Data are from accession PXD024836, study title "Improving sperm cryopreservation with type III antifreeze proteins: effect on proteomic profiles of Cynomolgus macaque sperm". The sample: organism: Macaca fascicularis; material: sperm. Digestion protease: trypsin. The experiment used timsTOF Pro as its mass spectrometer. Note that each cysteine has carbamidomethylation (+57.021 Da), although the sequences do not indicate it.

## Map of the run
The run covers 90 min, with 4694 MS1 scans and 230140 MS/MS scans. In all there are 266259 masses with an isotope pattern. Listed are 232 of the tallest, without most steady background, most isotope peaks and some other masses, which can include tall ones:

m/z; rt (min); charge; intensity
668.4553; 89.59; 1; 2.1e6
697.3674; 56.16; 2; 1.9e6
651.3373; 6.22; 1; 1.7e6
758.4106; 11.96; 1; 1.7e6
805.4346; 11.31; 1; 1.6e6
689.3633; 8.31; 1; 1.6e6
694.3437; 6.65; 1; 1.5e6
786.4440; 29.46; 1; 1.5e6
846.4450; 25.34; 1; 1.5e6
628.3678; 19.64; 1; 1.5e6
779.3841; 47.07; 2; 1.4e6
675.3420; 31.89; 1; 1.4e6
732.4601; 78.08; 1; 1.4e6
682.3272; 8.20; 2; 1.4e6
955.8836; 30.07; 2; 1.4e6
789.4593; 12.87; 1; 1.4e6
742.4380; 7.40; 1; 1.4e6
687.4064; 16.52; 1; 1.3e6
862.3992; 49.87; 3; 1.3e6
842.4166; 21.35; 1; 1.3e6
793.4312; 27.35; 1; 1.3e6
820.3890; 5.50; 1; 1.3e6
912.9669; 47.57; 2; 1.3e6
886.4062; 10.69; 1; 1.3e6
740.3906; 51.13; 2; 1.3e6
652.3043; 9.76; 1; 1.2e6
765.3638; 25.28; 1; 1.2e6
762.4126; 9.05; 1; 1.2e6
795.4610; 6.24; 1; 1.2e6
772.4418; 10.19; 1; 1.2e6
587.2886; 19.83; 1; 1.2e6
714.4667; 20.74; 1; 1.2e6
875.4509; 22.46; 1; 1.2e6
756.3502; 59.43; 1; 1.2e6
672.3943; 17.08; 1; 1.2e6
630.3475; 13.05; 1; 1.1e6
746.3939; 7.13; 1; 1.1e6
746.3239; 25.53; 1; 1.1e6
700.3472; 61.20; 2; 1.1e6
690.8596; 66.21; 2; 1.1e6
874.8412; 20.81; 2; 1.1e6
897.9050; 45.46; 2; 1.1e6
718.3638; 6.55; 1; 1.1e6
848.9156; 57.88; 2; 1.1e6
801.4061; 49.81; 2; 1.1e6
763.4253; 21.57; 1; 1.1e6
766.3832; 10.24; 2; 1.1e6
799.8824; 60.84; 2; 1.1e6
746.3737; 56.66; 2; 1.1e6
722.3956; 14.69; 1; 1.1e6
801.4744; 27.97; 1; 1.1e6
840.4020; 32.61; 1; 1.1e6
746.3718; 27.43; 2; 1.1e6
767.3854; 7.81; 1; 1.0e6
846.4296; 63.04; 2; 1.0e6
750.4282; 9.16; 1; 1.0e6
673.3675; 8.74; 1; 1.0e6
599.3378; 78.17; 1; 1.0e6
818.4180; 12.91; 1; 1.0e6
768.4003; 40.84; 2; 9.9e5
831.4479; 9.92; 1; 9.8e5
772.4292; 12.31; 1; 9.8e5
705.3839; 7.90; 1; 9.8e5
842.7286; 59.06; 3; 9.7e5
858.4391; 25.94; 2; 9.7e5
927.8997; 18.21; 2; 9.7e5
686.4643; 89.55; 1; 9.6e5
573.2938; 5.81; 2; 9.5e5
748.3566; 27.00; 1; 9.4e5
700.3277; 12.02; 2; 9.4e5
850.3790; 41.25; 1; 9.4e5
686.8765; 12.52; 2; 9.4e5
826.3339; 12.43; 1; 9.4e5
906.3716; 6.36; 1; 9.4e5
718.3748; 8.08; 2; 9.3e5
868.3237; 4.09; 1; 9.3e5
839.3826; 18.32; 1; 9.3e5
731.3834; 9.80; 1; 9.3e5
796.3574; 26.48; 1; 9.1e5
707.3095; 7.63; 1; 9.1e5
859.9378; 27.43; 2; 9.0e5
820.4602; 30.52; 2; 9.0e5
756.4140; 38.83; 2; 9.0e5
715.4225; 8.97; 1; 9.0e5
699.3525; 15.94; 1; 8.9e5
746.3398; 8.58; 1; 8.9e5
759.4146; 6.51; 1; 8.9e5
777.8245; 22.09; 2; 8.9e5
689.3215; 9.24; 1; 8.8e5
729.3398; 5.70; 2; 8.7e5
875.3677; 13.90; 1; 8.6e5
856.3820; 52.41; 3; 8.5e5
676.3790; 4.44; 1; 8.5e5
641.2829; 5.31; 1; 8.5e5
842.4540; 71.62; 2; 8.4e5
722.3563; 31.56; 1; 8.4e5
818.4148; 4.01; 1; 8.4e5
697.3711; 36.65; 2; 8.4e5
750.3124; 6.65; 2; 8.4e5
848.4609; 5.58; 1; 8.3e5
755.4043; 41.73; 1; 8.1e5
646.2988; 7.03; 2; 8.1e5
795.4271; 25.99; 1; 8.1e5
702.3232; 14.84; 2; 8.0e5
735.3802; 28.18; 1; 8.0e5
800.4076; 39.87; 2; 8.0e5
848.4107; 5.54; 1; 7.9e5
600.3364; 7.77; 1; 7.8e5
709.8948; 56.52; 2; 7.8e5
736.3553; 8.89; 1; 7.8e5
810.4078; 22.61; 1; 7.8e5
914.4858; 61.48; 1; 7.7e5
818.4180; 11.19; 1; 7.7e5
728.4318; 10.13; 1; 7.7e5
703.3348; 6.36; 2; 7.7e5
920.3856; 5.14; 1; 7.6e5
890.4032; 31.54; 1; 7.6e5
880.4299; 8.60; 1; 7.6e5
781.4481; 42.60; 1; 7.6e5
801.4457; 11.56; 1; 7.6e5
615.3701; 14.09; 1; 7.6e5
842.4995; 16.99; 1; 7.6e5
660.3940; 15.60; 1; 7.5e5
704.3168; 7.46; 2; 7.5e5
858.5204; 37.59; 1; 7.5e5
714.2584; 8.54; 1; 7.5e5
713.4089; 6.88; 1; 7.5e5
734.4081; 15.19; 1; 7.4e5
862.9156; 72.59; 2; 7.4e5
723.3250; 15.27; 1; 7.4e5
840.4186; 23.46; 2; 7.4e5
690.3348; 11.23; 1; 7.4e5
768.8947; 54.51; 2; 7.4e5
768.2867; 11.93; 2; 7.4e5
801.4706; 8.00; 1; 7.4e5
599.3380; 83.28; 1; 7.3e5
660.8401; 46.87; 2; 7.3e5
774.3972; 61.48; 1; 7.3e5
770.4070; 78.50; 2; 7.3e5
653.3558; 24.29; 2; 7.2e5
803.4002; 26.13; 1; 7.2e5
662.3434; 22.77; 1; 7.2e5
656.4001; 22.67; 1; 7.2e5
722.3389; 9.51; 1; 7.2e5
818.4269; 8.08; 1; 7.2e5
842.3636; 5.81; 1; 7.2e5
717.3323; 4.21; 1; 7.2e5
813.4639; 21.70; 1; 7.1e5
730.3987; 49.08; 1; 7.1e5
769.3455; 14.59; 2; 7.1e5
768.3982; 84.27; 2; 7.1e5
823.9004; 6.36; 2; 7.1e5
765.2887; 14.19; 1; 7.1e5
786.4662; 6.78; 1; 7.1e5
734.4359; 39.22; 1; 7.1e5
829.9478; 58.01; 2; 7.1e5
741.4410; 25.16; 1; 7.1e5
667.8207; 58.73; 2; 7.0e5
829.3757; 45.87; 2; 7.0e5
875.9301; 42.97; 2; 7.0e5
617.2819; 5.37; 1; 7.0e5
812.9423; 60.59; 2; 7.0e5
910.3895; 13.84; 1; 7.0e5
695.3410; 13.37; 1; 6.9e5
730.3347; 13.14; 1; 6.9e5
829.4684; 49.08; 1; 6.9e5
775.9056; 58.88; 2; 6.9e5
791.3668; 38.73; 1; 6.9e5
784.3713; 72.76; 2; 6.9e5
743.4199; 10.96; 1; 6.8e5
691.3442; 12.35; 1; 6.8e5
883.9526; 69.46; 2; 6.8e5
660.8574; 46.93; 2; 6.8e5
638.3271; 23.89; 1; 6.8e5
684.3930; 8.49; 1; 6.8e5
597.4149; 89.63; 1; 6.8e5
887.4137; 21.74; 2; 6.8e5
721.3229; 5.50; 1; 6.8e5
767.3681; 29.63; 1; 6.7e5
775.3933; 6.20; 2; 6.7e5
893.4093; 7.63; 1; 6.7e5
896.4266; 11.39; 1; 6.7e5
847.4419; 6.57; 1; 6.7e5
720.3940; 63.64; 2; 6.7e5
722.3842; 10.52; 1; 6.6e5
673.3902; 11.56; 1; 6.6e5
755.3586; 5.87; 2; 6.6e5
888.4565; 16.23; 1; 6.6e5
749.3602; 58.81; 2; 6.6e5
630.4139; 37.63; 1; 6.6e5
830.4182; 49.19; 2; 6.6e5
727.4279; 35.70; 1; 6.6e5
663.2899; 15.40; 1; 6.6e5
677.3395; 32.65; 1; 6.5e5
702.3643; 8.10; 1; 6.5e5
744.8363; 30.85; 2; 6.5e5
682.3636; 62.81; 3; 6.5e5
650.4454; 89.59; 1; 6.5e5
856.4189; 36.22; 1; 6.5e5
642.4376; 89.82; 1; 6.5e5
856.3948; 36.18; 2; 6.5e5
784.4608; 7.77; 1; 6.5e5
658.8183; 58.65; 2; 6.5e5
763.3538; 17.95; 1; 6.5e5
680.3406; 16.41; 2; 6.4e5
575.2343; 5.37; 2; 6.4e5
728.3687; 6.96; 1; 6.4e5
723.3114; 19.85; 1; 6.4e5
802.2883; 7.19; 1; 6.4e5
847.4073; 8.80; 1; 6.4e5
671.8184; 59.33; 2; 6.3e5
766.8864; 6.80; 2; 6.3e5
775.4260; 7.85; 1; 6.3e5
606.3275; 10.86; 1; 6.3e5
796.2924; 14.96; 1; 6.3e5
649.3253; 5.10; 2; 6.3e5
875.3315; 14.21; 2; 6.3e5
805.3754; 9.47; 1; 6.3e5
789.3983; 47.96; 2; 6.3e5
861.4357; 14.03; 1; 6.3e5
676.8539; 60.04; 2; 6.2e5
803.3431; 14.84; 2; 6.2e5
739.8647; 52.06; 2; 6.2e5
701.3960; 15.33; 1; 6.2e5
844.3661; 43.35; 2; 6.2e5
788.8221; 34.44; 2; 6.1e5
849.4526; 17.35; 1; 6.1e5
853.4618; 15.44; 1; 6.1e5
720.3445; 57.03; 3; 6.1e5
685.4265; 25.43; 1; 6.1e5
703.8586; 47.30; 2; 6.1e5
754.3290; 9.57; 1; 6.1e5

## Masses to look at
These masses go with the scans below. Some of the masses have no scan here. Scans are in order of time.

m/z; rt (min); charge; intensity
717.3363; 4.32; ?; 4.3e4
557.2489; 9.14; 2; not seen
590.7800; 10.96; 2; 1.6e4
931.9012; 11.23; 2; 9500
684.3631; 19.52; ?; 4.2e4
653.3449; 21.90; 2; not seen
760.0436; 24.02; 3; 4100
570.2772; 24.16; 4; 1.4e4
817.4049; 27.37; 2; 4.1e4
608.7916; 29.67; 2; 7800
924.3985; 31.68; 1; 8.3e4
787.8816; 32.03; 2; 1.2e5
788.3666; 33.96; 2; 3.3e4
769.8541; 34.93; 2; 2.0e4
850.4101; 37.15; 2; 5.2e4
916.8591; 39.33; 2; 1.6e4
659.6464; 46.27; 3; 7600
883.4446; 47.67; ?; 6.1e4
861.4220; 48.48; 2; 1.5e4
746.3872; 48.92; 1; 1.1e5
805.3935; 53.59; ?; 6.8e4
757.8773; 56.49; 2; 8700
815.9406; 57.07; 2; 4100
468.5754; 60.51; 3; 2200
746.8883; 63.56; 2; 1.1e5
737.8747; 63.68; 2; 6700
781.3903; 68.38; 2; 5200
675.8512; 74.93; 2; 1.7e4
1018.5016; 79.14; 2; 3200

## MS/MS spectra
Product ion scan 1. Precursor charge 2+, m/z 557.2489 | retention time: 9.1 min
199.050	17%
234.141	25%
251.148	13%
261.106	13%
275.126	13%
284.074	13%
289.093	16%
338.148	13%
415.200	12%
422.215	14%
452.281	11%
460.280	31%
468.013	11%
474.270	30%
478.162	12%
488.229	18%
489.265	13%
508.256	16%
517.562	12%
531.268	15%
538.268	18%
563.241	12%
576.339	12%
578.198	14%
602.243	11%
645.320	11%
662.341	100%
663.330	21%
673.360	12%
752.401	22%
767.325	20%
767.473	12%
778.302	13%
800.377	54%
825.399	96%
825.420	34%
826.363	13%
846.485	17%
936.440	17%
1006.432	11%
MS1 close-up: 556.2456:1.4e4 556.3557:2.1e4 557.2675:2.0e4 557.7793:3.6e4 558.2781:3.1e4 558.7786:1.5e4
Fragment matches: {"y4": 460.28, "y6": 662.34, "y7": 825.42, "b2": 289.09, "y6-17": 645.32, "y8-17": 936.44, "a2": 261.11}
Interpretation: CQYSDTLAR
Posterior probability: 0.55

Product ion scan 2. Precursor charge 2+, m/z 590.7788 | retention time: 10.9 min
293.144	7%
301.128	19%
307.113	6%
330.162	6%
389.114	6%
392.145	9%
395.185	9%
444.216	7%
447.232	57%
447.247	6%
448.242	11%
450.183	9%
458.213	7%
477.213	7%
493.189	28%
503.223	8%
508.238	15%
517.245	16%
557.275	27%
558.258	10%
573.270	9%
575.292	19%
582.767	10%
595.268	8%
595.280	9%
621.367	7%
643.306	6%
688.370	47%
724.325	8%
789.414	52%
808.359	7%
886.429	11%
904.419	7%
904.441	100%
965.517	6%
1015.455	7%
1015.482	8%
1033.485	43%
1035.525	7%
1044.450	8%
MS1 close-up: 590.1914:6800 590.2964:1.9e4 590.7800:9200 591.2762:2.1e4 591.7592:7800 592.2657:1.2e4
Fragment matches: {"y3": 447.23, "y4": 575.29, "y5": 688.37, "y6": 789.41, "y7": 904.44, "y8": 1033.49, "y8^2": 517.25, "b3": 392.15, "b4": 493.19, "y2-17": 293.14, "y4-18": 557.28, "y4-17": 558.26, "y7-18": 886.43, "y7-17^2": 444.22, "y8-18": 1015.48, "y8-18^2": 508.24, "HY internal": 301.13, "DTL internal": 330.16}
Interpretation: FEDTLQHYK
Posterior probability: 0.99

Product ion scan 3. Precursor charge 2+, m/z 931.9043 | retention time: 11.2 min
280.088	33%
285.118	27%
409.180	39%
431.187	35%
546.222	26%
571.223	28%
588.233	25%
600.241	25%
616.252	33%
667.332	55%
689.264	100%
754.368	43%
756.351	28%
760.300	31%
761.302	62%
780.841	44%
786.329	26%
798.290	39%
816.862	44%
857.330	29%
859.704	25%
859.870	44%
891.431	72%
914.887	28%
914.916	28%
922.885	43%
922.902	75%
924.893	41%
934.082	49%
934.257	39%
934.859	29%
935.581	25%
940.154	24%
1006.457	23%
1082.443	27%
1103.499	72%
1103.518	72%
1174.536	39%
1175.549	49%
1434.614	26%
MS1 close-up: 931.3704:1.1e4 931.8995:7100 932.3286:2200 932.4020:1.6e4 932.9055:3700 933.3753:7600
Fragment matches: {"y5": 667.33, "y6": 754.37, "y7": 891.43, "y8": 1006.46, "y9": 1103.52, "y10": 1174.54, "y13^2": 780.84, "y15^2": 859.87, "b5": 431.19, "b7": 689.26, "b8": 760.30, "b4-18": 285.12, "b11-18^2": 546.22, "precursor-18^2": 922.90, "y10 M+1": 1175.55}
Interpretation: GSSAQEEAPDHSYESLR
Posterior probability: 0.99

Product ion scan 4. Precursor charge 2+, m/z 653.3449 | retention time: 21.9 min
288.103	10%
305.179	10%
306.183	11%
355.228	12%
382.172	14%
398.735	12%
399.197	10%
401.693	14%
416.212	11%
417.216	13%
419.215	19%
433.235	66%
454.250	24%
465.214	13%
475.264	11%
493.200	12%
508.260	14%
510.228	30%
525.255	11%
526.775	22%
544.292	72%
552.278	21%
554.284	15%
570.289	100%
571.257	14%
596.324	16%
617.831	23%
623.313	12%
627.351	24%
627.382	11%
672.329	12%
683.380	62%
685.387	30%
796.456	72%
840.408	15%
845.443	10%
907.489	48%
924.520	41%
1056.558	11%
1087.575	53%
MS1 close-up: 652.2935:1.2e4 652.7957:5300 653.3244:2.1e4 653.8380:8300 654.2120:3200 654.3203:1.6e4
Fragment matches: {"y3": 305.18, "y4": 433.24, "y5": 570.29, "y6": 683.38, "y7": 796.46, "y7^2": 398.74, "y8": 924.52, "y9": 1087.58, "y9^2": 544.29, "y10^2": 617.83, "b3": 382.17, "b4": 510.23, "b5": 623.31, "y4-17": 416.21, "y5-18": 552.28, "y8-17": 907.49, "y8-17^2": 454.25, "b4-17": 493.20, "QLI internal": 355.23}
Interpretation: AFYQLIHQGTK
Posterior probability: 0.99

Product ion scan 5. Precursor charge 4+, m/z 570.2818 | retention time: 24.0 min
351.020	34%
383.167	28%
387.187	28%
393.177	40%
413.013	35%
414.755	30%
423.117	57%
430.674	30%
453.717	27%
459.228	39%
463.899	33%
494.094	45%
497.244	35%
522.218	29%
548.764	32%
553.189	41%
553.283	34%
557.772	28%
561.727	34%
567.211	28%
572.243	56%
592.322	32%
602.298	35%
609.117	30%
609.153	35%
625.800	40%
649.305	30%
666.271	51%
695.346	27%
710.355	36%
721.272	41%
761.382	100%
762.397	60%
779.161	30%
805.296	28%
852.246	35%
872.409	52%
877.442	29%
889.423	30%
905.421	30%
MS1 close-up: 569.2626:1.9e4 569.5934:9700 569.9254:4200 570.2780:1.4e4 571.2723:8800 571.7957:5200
Fragment matches: none made
Interpretation: no reliable match

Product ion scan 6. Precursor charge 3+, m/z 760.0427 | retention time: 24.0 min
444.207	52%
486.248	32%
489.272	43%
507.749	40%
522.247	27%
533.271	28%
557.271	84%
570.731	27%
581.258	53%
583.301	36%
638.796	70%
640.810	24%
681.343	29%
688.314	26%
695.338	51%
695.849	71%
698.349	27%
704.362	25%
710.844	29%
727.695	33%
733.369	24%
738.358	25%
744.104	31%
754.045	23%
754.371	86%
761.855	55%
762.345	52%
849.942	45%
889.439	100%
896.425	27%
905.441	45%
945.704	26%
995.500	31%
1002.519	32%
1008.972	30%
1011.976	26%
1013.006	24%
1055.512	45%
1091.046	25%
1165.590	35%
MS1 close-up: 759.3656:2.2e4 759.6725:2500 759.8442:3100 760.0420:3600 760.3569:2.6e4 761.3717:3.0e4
Fragment matches: {"y4": 489.27, "y6": 704.36, "y8": 889.44, "y9": 1002.52, "y10": 1165.59, "y10^2": 583.30, "y19^2": 1055.51, "y20^2": 1091.05, "y20^3": 727.70, "b5": 444.21, "b6": 581.26, "b9": 905.44, "b11^2": 557.27, "b12^2": 638.80, "b13^2": 695.34, "b19^2": 1008.97, "precursor-18^3": 754.05, "precursor-17^3": 754.37}
Interpretation: PASSTHPNLHAYLQGNTQVSR
Posterior probability: 0.99

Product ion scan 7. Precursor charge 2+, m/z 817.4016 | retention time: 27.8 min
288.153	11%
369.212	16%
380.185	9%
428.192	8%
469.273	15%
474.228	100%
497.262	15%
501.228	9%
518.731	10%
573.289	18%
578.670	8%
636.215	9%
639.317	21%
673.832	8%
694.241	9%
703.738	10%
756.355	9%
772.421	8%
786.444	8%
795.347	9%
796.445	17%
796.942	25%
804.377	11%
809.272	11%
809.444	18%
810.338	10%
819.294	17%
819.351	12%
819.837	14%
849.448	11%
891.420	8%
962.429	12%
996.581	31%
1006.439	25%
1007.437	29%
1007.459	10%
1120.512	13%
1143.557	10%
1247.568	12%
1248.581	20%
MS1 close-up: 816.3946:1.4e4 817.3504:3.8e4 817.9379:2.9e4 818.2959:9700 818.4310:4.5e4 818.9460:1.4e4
Fragment matches: {"y4": 474.23, "y5": 573.29, "y8": 804.38, "y9": 891.42, "y10": 1006.44, "y12": 1247.57, "y13^2": 673.83, "b3": 288.15, "b4-18": 369.21, "b5-18": 497.26, "b12-17": 1143.56, "y10 M+1": 1007.44}
Interpretation: SLSVQIDSGSSVPSDR
Posterior probability: 0.90

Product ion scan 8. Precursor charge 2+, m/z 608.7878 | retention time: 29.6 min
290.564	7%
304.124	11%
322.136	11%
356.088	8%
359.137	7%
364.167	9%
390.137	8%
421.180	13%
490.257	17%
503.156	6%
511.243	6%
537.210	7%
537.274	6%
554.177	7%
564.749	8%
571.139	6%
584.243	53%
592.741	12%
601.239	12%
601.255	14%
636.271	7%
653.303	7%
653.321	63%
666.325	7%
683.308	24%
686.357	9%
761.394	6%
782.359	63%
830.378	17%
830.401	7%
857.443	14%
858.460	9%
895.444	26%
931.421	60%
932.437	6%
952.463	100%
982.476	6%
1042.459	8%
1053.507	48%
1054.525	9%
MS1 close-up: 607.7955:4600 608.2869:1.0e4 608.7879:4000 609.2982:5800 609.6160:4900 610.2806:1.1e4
Fragment matches: {"y4": 490.26, "y5": 653.32, "y6": 782.36, "y7": 895.44, "y8": 952.46, "y9": 1053.51, "b3": 322.14, "b9": 1042.46, "b3-18": 304.12}
Interpretation: YTGLEYDLSR
Posterior probability: 0.99

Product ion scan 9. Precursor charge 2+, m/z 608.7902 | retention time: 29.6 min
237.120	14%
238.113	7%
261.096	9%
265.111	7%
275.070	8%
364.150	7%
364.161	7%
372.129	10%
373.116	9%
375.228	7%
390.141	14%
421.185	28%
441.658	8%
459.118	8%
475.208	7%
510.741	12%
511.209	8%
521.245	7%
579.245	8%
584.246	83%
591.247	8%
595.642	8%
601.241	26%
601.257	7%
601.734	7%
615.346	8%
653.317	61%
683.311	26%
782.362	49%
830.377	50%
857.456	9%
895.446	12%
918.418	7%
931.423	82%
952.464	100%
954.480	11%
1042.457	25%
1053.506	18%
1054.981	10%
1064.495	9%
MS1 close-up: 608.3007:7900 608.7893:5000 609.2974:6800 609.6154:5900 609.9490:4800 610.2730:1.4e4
The same precursor as scan 8 and at about the same time. Recurring here: scan 8's b9, y5, y6, y7, y8 and y9.
Fragment matches: {"y3": 375.23, "y5": 653.32, "y6": 782.36, "y7": 895.45, "y8": 952.46, "y9": 1053.51, "b2": 265.11, "b9": 1042.46, "a2": 237.12}
Interpretation: YTGLEYDLSR
Posterior probability: 0.99

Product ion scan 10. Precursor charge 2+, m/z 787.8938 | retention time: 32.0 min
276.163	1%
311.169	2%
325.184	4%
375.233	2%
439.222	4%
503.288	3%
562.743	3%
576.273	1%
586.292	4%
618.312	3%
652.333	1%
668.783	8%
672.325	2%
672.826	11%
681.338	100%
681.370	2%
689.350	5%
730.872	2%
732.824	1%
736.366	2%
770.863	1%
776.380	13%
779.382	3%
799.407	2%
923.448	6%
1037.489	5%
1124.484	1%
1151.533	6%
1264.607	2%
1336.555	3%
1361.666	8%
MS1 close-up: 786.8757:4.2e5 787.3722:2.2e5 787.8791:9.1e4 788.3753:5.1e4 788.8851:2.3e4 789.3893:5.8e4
Fragment matches: {"y2": 276.16, "y3": 375.23, "y4": 503.29, "y5": 618.31, "y6": 689.35, "y7": 776.38, "y8": 923.45, "y9": 1037.49, "y10": 1151.53, "y10^2": 576.27, "y11": 1264.61, "y12": 1361.67, "y12^2": 681.34, "y13^2": 730.87, "b3": 311.17, "b6": 652.33, "b7": 799.41, "y6-17": 672.33, "y12-17^2": 672.83, "precursor-17^2": 779.38, "PLN internal": 325.18, "PLNN internal": 439.22, "PLNNF internal": 586.29}
Interpretation: NVPLNNFSADQVTR
Posterior probability: 0.99

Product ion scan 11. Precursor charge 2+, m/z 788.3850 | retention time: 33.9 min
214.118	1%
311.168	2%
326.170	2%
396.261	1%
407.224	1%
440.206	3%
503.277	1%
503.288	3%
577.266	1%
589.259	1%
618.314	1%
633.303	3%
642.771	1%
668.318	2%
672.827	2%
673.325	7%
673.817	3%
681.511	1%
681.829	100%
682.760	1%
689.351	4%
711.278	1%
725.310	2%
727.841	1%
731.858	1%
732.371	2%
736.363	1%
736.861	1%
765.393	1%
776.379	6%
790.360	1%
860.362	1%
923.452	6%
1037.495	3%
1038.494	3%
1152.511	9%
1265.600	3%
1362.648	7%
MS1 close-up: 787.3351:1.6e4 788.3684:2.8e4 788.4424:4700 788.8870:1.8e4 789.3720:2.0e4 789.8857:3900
Compared with scan 10, the neutral mass is about 0.98 Da heavier. The peaks in common include that scan's b3, y4, y5, y6, y7, y8 and y9. Moved by the same mass, divided by the ion's charge: scan 10's y10 to 1152.51, y11 to 1265.60, y12 to 1362.65, y12^2 to 681.83.
Fragment matches: {"y4": 503.29, "y5": 618.31, "y6": 689.35, "y7": 776.38, "y8": 923.45, "y9": 1037.50, "y10": 1152.51, "y11": 1265.60, "y11^2": 633.30, "y12": 1362.65, "y12^2": 681.83, "b2": 214.12, "b3": 311.17, "y12-18^2": 672.83, "y12-17^2": 673.33, "b4-17": 407.22, "PLN[Deamidated] internal": 326.17, "y9 M+1": 1038.49}
Interpretation: NVPLN[Deamidated]NFSADQVTR
Posterior probability: 0.90
Alternatives: NVPLNN[Deamidated]FSADQVTR, probability 0.05
Positional isomers that this scan does not fully resolve.

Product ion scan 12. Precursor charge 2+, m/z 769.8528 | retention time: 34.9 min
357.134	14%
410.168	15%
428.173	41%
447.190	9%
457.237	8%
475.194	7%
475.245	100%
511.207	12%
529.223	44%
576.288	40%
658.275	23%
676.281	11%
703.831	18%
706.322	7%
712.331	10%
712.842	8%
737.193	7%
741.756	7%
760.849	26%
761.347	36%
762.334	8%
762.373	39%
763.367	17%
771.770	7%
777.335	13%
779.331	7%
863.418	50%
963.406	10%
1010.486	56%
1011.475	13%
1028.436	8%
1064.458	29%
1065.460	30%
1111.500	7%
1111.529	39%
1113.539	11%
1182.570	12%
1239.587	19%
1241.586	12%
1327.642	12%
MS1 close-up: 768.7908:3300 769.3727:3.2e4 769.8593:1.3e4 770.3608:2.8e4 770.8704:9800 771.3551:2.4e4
Fragment matches: {"y5": 475.25, "y6": 576.29, "y7": 762.37, "y8": 863.42, "y9": 1010.49, "y10": 1111.53, "y11": 1182.57, "y12": 1239.59, "y14^2": 712.33, "b4": 357.13, "b5": 428.17, "b6": 529.22, "b7": 676.28, "b8": 777.34, "b9": 963.41, "b10": 1064.46, "y5-18": 457.24, "y14-17^2": 703.83, "b5-18": 410.17, "b6-18": 511.21, "b7-18": 658.28, "precursor-18^2": 760.85, "precursor-17^2": 761.35, "b10 M+1": 1065.46}
Interpretation: DPSGATFTWTPSSGK
Posterior probability: 0.99

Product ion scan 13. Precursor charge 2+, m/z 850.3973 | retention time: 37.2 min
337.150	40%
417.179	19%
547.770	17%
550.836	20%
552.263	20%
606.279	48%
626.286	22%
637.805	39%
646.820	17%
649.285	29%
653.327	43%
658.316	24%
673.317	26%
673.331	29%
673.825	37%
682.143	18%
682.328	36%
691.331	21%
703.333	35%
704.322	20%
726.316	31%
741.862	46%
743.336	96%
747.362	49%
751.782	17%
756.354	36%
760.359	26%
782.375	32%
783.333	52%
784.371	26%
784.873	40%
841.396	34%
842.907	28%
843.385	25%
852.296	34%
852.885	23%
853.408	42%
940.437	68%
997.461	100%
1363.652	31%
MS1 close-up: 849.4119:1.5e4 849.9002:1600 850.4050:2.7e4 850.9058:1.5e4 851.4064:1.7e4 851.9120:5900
Fragment matches: {"y3": 337.15, "y6": 606.28, "y7": 703.33, "y8": 760.36, "y15^2": 743.34, "b6": 653.33, "b7": 782.38, "b8": 853.41, "b9": 940.44, "b10": 997.46, "b11^2": 547.77, "b13^2": 646.82, "b14": 1363.65, "b14^2": 682.33, "b16^2": 784.37, "b13-18^2": 637.81, "b14-18^2": 673.33, "precursor-18^2": 841.40, "b16^2 M+1": 784.87}
Interpretation: LTPGHFEASGPPTAFGN
Posterior probability: 0.99

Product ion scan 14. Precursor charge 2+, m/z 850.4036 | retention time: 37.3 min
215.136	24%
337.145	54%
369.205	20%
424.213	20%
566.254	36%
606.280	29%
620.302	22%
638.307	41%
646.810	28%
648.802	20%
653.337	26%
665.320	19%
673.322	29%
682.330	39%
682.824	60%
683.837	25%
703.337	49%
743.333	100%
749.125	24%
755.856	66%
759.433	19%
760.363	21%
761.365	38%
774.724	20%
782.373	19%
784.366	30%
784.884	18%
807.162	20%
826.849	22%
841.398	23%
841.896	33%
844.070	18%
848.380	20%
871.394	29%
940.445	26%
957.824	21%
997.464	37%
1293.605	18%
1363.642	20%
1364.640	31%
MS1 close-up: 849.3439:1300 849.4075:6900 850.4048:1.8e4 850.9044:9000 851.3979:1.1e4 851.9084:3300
The same precursor as scan 13 and at about the same time. Shared peaks include that scan's b14, b14^2, b16^2, y3, y6, y7, y8 and y15^2.
Fragment matches: {"y3": 337.15, "y6": 606.28, "y7": 703.34, "y8": 760.36, "y15^2": 743.33, "b2": 215.14, "b4": 369.21, "b6": 653.34, "b7": 782.37, "b9": 940.45, "b10": 997.46, "b13^2": 646.81, "b14": 1363.64, "b14^2": 682.33, "b15^2": 755.86, "b16^2": 784.37, "b14-18^2": 673.32, "precursor-18^2": 841.40, "precursor-17^2": 841.90, "b14 M+1": 1364.64}
Interpretation: LTPGHFEASGPPTAFGN
Posterior probability: 0.99

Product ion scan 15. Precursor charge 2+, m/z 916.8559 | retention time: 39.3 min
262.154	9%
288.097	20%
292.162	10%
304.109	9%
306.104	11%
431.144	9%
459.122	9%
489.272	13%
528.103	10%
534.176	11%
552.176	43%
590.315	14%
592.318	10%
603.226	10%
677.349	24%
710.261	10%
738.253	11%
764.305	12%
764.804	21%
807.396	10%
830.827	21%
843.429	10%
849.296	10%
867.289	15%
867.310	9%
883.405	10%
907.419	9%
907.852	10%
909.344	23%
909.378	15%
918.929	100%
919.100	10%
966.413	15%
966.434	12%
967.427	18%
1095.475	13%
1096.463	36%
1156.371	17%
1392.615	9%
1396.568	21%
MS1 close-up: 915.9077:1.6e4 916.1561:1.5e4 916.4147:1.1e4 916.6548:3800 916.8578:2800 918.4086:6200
Fragment matches: {"y2": 262.15, "y4": 489.27, "y5": 590.32, "y6": 677.35, "y8": 966.43, "y9": 1095.48, "y11": 1396.57, "y12^2": 764.31, "b3": 306.10, "b5": 552.18, "b6": 738.25, "b7": 867.31, "b9": 1156.37, "b3-18": 288.10, "b5-18": 534.18, "b7-18": 849.30, "a6": 710.26, "precursor-18^2": 907.85, "y12^2 M+1": 764.80}
Interpretation: SSMMDWECESTNISR
Posterior probability: 0.99

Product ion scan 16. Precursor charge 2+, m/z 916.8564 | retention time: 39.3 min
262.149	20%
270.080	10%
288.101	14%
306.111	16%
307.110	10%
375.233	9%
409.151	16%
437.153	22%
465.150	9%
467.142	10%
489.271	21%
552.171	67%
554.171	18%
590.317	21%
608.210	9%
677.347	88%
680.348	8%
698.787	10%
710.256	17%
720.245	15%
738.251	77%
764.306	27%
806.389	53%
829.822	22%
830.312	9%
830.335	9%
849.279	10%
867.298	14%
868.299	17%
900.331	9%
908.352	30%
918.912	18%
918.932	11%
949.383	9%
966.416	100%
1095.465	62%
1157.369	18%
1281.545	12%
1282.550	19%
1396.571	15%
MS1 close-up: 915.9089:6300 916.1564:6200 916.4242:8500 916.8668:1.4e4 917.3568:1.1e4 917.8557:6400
The same precursor as scan 15 and at about the same time. The peaks in common include that scan's y2, y4, y5, y6, y8, y9, y11 and y12^2.
Fragment matches: {"y2": 262.15, "y3": 375.23, "y4": 489.27, "y5": 590.32, "y6": 677.35, "y7": 806.39, "y8": 966.42, "y9": 1095.47, "y10": 1281.55, "y11": 1396.57, "y11^2": 698.79, "y12^2": 764.31, "y13^2": 829.82, "b3": 306.11, "b4": 437.15, "b5": 552.17, "b6": 738.25, "b7": 867.30, "y8-17": 949.38, "b3-18": 288.10, "b6-18": 720.25, "b7-18": 849.28, "a4": 409.15, "a6": 710.26, "precursor-17^2": 908.35, "y10 M+1": 1282.55}
Interpretation: SSMMDWECESTNISR
Posterior probability: 0.99

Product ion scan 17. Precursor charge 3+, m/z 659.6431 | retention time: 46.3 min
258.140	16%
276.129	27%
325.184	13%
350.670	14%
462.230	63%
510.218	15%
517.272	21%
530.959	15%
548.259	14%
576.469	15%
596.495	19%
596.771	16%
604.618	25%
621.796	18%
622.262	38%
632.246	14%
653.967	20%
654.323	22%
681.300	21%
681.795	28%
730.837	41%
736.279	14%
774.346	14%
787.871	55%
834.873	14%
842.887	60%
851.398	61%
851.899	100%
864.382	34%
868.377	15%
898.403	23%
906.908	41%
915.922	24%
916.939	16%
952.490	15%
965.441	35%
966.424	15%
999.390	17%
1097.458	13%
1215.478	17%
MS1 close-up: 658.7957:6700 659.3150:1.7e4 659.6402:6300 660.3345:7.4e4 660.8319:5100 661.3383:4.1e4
Fragment matches: {"y3": 462.23, "y4": 622.26, "y6": 864.38, "y7": 965.44, "y10^2": 681.30, "y11^2": 730.84, "b2": 276.13, "b4": 517.27, "b10^2": 621.80, "b13^2": 851.40, "b14^2": 915.92, "y2-18": 258.14, "b13-17^2": 842.89, "b14-18^2": 906.91, "precursor-17^3": 653.97, "b13^2 M+1": 851.90}
Interpretation: FQQLVHQMTELCWEK
Posterior probability: 0.99

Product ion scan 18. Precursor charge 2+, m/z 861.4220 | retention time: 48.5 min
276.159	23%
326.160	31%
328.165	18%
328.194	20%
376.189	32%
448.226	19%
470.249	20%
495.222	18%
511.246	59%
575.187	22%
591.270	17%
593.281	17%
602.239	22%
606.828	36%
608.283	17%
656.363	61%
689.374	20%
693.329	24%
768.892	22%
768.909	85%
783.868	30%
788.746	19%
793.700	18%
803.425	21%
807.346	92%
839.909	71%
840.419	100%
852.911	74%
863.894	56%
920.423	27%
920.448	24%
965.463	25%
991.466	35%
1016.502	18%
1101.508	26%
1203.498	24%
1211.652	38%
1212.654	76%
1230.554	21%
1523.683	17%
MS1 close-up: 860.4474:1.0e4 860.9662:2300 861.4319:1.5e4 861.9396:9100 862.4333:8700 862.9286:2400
Fragment matches: {"y2": 276.16, "y4": 591.27, "y6": 807.35, "y7": 920.45, "y8": 991.47, "b3": 328.19, "y9-18": 1101.51, "y10-17": 1230.55, "precursor-17^2": 852.91}
Interpretation: VGK[Carbamyl]FQQAIDTWEEK
Posterior probability: 0.40

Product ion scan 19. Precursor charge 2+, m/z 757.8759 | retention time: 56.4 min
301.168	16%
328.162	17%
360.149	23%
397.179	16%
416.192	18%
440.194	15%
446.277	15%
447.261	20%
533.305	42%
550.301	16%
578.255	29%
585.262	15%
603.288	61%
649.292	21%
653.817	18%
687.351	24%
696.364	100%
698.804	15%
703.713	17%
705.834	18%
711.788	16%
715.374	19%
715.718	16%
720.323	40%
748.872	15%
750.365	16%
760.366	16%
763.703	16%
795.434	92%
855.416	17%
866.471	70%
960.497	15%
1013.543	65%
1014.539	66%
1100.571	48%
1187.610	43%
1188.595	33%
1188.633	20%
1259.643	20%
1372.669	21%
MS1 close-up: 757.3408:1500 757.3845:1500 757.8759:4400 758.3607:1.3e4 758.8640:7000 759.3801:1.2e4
Fragment matches: {"y3": 446.28, "y4": 533.31, "y5": 696.36, "y6": 795.43, "y7": 866.47, "y8": 1013.54, "y9": 1100.57, "y10": 1187.61, "y13": 1372.67, "b5": 328.16, "b8": 649.29, "b9": 720.32, "b6-18": 397.18, "precursor-18^2": 748.87, "y8 M+1": 1014.54}
Interpretation: AAGGASSFAVYSLWK
Posterior probability: 0.99

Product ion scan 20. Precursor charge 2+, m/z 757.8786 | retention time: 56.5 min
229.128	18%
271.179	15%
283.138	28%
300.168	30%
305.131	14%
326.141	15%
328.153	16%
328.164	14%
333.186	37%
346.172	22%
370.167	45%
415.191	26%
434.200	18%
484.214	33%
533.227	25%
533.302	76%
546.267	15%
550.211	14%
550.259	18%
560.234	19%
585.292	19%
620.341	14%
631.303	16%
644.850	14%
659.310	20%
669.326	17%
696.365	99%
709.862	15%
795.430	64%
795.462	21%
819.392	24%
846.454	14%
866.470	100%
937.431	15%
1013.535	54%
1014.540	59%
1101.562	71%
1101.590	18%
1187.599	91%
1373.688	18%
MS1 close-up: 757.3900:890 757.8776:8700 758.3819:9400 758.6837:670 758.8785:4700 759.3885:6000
Same precursor as scan 19 and at about the same time. Recurring here: that scan's b5, y4, y5, y6, y7, y8 and y10.
Fragment matches: {"y2": 333.19, "y4": 533.30, "y5": 696.37, "y6": 795.43, "y7": 866.47, "y8": 1013.54, "y10": 1187.60, "b5": 328.16, "b6": 415.19, "b10": 819.39, "y10-18^2": 585.29, "b7-18": 484.21, "LW internal": 300.17, "YSLW internal": 550.26, "y8 M+1": 1014.54}
Interpretation: AAGGASSFAVYSLWK
Posterior probability: 0.99

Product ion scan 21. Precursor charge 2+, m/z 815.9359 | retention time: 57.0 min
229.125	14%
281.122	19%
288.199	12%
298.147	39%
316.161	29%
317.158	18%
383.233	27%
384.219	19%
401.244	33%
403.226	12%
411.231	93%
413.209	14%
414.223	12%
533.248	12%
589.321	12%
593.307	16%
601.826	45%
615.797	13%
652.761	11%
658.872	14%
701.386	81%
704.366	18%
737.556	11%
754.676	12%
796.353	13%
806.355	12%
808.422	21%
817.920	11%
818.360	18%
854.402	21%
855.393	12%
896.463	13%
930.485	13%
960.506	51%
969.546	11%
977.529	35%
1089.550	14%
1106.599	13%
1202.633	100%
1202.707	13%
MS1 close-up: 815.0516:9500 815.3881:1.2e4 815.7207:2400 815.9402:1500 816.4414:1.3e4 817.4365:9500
Fragment matches: {"y2": 288.20, "y3": 403.23, "y6": 701.39, "y8": 977.53, "y10": 1202.63, "y10^2": 601.83, "b2": 229.13, "b3": 316.16, "b8": 930.49, "y8-17": 960.51, "y10-17^2": 593.31, "b3-18": 298.15, "b4-18": 411.23}
Interpretation: GK[Carbamyl]SIPQYLGQLDIR
Posterior probability: 0.30
Alternatives: [Carbamyl]-GKSIPQYLGQLDIR, probability 0.05
Positional isomers that this scan does not fully resolve.

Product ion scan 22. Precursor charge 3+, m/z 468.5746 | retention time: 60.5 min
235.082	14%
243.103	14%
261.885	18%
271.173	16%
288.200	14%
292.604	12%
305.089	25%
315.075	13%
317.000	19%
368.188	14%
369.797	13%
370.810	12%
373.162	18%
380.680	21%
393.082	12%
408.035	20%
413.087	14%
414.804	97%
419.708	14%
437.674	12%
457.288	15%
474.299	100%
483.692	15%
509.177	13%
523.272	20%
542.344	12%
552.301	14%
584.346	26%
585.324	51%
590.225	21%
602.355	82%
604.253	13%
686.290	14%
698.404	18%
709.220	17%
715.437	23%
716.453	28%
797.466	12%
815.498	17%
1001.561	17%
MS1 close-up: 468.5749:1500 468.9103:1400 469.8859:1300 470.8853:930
Fragment matches: {"y2": 288.20, "y4": 474.30, "y5": 602.36, "y6": 715.44, "b3": 305.09, "b6": 590.23, "y2-17": 271.17, "y5-18": 584.35, "y5-17": 585.32, "y6-17": 698.40}
Interpretation: GCSVGEVLQSVLR
Posterior probability: 0.99

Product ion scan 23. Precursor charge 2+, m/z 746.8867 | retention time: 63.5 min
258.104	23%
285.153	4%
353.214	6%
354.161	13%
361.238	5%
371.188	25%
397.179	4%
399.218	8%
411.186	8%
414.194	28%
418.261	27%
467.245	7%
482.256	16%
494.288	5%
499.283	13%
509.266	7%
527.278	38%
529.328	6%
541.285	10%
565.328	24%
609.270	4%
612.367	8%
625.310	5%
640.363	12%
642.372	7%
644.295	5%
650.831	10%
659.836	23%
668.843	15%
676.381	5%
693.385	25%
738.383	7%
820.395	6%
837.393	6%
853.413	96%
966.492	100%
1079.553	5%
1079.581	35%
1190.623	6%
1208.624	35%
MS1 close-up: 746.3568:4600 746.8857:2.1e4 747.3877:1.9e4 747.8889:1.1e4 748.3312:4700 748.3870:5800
Fragment matches: {"y3": 361.24, "y4": 418.26, "y5": 565.33, "y6": 693.39, "y7": 853.41, "y8": 966.49, "y9": 1079.58, "y10": 1208.62, "y11^2": 668.84, "b3": 285.15, "b4": 414.19, "b5": 527.28, "b6": 640.36, "y11-18^2": 659.84, "b5-18": 509.27, "a5": 499.28, "a6": 612.37, "QE internal": 258.10, "QEL internal": 371.19}
Interpretation: GVQELLCQFGTLK
Posterior probability: 0.99

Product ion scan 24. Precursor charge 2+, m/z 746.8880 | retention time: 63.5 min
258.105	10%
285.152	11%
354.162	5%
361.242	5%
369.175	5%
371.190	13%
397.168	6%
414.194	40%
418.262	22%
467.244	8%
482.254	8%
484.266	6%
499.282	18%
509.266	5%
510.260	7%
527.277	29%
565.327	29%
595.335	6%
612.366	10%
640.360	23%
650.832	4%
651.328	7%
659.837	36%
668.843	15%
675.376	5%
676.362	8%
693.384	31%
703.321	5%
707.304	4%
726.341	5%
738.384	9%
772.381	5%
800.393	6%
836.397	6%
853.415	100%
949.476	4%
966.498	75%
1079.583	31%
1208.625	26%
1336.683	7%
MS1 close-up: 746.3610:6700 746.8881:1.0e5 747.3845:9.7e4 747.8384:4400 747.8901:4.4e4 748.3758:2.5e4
Same precursor as scan 23 and at about the same time. Shared peaks include scan 23's y4, y5, y6, y7, y8, y9, y10 and y11^2.
Fragment matches: {"y3": 361.24, "y4": 418.26, "y5": 565.33, "y6": 693.38, "y7": 853.42, "y8": 966.50, "y9": 1079.58, "y10": 1208.63, "y11": 1336.68, "y11^2": 668.84, "b3": 285.15, "b4": 414.19, "b5": 527.28, "b6": 640.36, "b7": 800.39, "y6-18": 675.38, "y6-17": 676.36, "y7-17": 836.40, "y8-17": 949.48, "y11-18^2": 659.84, "b4-17": 397.17, "b5-18": 509.27, "a5": 499.28, "a6": 612.37, "precursor-17^2": 738.38, "QE internal": 258.11, "QEL internal": 371.19}
Interpretation: GVQELLCQFGTLK
Posterior probability: 0.99

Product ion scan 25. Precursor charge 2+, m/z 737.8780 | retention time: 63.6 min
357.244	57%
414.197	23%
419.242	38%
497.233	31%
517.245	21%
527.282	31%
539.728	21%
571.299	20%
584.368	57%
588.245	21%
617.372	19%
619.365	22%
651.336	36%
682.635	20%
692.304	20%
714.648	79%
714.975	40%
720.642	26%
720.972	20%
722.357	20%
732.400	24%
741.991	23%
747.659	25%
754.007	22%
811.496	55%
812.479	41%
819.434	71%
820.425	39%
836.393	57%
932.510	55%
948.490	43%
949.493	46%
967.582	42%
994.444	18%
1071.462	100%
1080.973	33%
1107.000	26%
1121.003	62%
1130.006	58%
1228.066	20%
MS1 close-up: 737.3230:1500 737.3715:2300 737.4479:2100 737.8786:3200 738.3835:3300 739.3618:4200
Fragment matches: none made
Interpretation: no peptide assigned

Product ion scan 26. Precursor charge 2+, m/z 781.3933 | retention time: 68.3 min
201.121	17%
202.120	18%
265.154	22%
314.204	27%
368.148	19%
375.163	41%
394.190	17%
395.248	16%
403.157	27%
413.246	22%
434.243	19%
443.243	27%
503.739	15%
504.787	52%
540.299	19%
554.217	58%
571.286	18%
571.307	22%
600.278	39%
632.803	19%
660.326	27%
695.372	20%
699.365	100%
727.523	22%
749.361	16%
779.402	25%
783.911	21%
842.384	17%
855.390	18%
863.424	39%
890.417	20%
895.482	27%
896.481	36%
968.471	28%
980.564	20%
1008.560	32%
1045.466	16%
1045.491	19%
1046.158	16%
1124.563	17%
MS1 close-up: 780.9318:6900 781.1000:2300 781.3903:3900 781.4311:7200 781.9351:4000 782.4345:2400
Fragment matches: {"y2": 265.15, "y3": 394.19, "y4": 554.22, "y7": 863.42, "b2": 201.12, "b3": 314.20, "b4": 443.24, "b5": 571.31, "b6": 699.37, "b8": 895.48, "b9": 1008.56, "b7-17": 779.40, "a9": 980.56}
Interpretation: TVIEQQPVLCEVF
Posterior probability: 0.99

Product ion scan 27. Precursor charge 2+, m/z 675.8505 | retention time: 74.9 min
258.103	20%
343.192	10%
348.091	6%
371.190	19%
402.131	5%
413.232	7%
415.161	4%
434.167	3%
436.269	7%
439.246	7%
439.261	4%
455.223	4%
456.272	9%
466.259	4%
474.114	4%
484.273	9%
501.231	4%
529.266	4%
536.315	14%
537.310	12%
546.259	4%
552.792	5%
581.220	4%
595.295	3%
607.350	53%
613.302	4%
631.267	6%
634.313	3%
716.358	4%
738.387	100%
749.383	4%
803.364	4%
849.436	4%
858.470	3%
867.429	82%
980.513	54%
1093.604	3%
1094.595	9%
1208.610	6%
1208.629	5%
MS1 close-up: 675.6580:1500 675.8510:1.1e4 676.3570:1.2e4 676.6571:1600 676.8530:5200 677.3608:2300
Fragment matches: {"y4": 536.32, "y5": 607.35, "y6": 738.39, "y7": 867.43, "y8": 980.51, "y9": 1093.60, "y10": 1208.63, "b3": 258.10, "b4": 371.19, "b5": 484.27, "b5-18": 466.26, "a4": 343.19}
Interpretation: AADLLEMATFLR
Posterior probability: 0.99

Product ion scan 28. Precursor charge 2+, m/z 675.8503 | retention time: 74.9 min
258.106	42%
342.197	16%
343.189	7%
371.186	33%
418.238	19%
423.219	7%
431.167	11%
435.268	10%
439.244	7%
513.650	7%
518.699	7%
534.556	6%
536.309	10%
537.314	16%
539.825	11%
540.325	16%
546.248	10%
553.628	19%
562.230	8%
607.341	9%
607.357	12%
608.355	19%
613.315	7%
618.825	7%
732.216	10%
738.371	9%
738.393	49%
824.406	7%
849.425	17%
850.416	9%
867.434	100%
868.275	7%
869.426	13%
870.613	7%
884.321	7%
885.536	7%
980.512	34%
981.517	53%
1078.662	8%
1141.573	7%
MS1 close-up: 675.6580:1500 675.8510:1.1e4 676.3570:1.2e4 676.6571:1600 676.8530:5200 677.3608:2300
The same precursor as scan 27 and at about the same time. Shared peaks include that scan's b3, b4, y4, y5, y6, y7 and y8.
Fragment matches: {"y3": 435.27, "y4": 536.31, "y5": 607.36, "y6": 738.39, "y7": 867.43, "y8": 980.51, "b3": 258.11, "b4": 371.19, "b6": 613.32, "y3-17": 418.24, "y7-18": 849.43, "y7-17": 850.42, "DLL internal": 342.20}
Interpretation: AADLLEMATFLR
Posterior probability: 0.99

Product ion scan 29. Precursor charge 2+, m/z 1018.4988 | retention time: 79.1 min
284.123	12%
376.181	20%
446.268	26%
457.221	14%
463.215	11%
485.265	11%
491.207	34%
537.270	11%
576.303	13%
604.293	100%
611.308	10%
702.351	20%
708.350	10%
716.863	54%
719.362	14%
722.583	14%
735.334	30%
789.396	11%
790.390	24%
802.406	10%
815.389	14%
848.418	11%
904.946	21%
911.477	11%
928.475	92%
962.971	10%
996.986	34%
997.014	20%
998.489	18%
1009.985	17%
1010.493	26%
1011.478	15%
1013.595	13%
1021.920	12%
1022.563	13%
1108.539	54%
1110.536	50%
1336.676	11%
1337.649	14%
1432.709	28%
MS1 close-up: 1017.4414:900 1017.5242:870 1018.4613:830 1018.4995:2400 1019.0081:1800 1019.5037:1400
Fragment matches: {"y6": 735.33, "y7": 848.42, "y8": 1011.48, "y9": 1108.54, "y10^2": 611.31, "y12^2": 716.86, "y13^2": 790.39, "b4": 457.22, "b5": 604.29, "b7": 815.39, "b8": 928.48, "b12": 1432.71, "y12-17^2": 708.35, "precursor-17^2": 1009.99, "LDF internal": 376.18, "DLDF internal": 491.21, "precursor-17^2 M+1": 1010.49}
Interpretation: LDLDFPNLPYLMDGK[Carbamyl]NK
Posterior probability: 0.55
Alternatives: LDLDFPNLPYLMDGKNK[Carbamyl], probability 0.10
Positional isomers that this scan does not fully resolve.

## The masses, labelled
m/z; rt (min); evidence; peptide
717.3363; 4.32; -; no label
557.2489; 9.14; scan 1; CQYSDTLAR (uncertain)
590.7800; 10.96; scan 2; FEDTLQHYK
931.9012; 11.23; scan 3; GSSAQEEAPDHSYESLR
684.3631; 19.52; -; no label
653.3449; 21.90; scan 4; AFYQLIHQGTK
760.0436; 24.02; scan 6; PASSTHPNLHAYLQGNTQVSR
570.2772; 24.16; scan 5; no label
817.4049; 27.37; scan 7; SLSVQIDSGSSVPSDR
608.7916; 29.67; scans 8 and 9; YTGLEYDLSR
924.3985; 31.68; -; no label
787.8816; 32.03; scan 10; NVPLNNFSADQVTR
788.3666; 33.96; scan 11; NVPLN[Deamidated]NFSADQVTR (site uncertain)
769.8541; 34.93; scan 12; DPSGATFTWTPSSGK
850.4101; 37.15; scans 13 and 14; LTPGHFEASGPPTAFGN
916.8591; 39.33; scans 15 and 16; SSMMDWECESTNISR
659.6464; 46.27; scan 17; FQQLVHQMTELCWEK
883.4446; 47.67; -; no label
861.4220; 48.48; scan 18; VGK[Carbamyl]FQQAIDTWEEK (only a guess)
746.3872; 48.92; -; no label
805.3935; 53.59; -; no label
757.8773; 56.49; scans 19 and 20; AAGGASSFAVYSLWK
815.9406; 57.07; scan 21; GK[Carbamyl]SIPQYLGQLDIR (only a guess)
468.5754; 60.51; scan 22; GCSVGEVLQSVLR
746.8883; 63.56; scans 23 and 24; GVQELLCQFGTLK
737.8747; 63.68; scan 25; no label
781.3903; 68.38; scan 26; TVIEQQPVLCEVF
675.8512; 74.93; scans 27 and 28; AADLLEMATFLR
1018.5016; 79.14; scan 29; LDLDFPNLPYLMDGK[Carbamyl]NK (uncertain)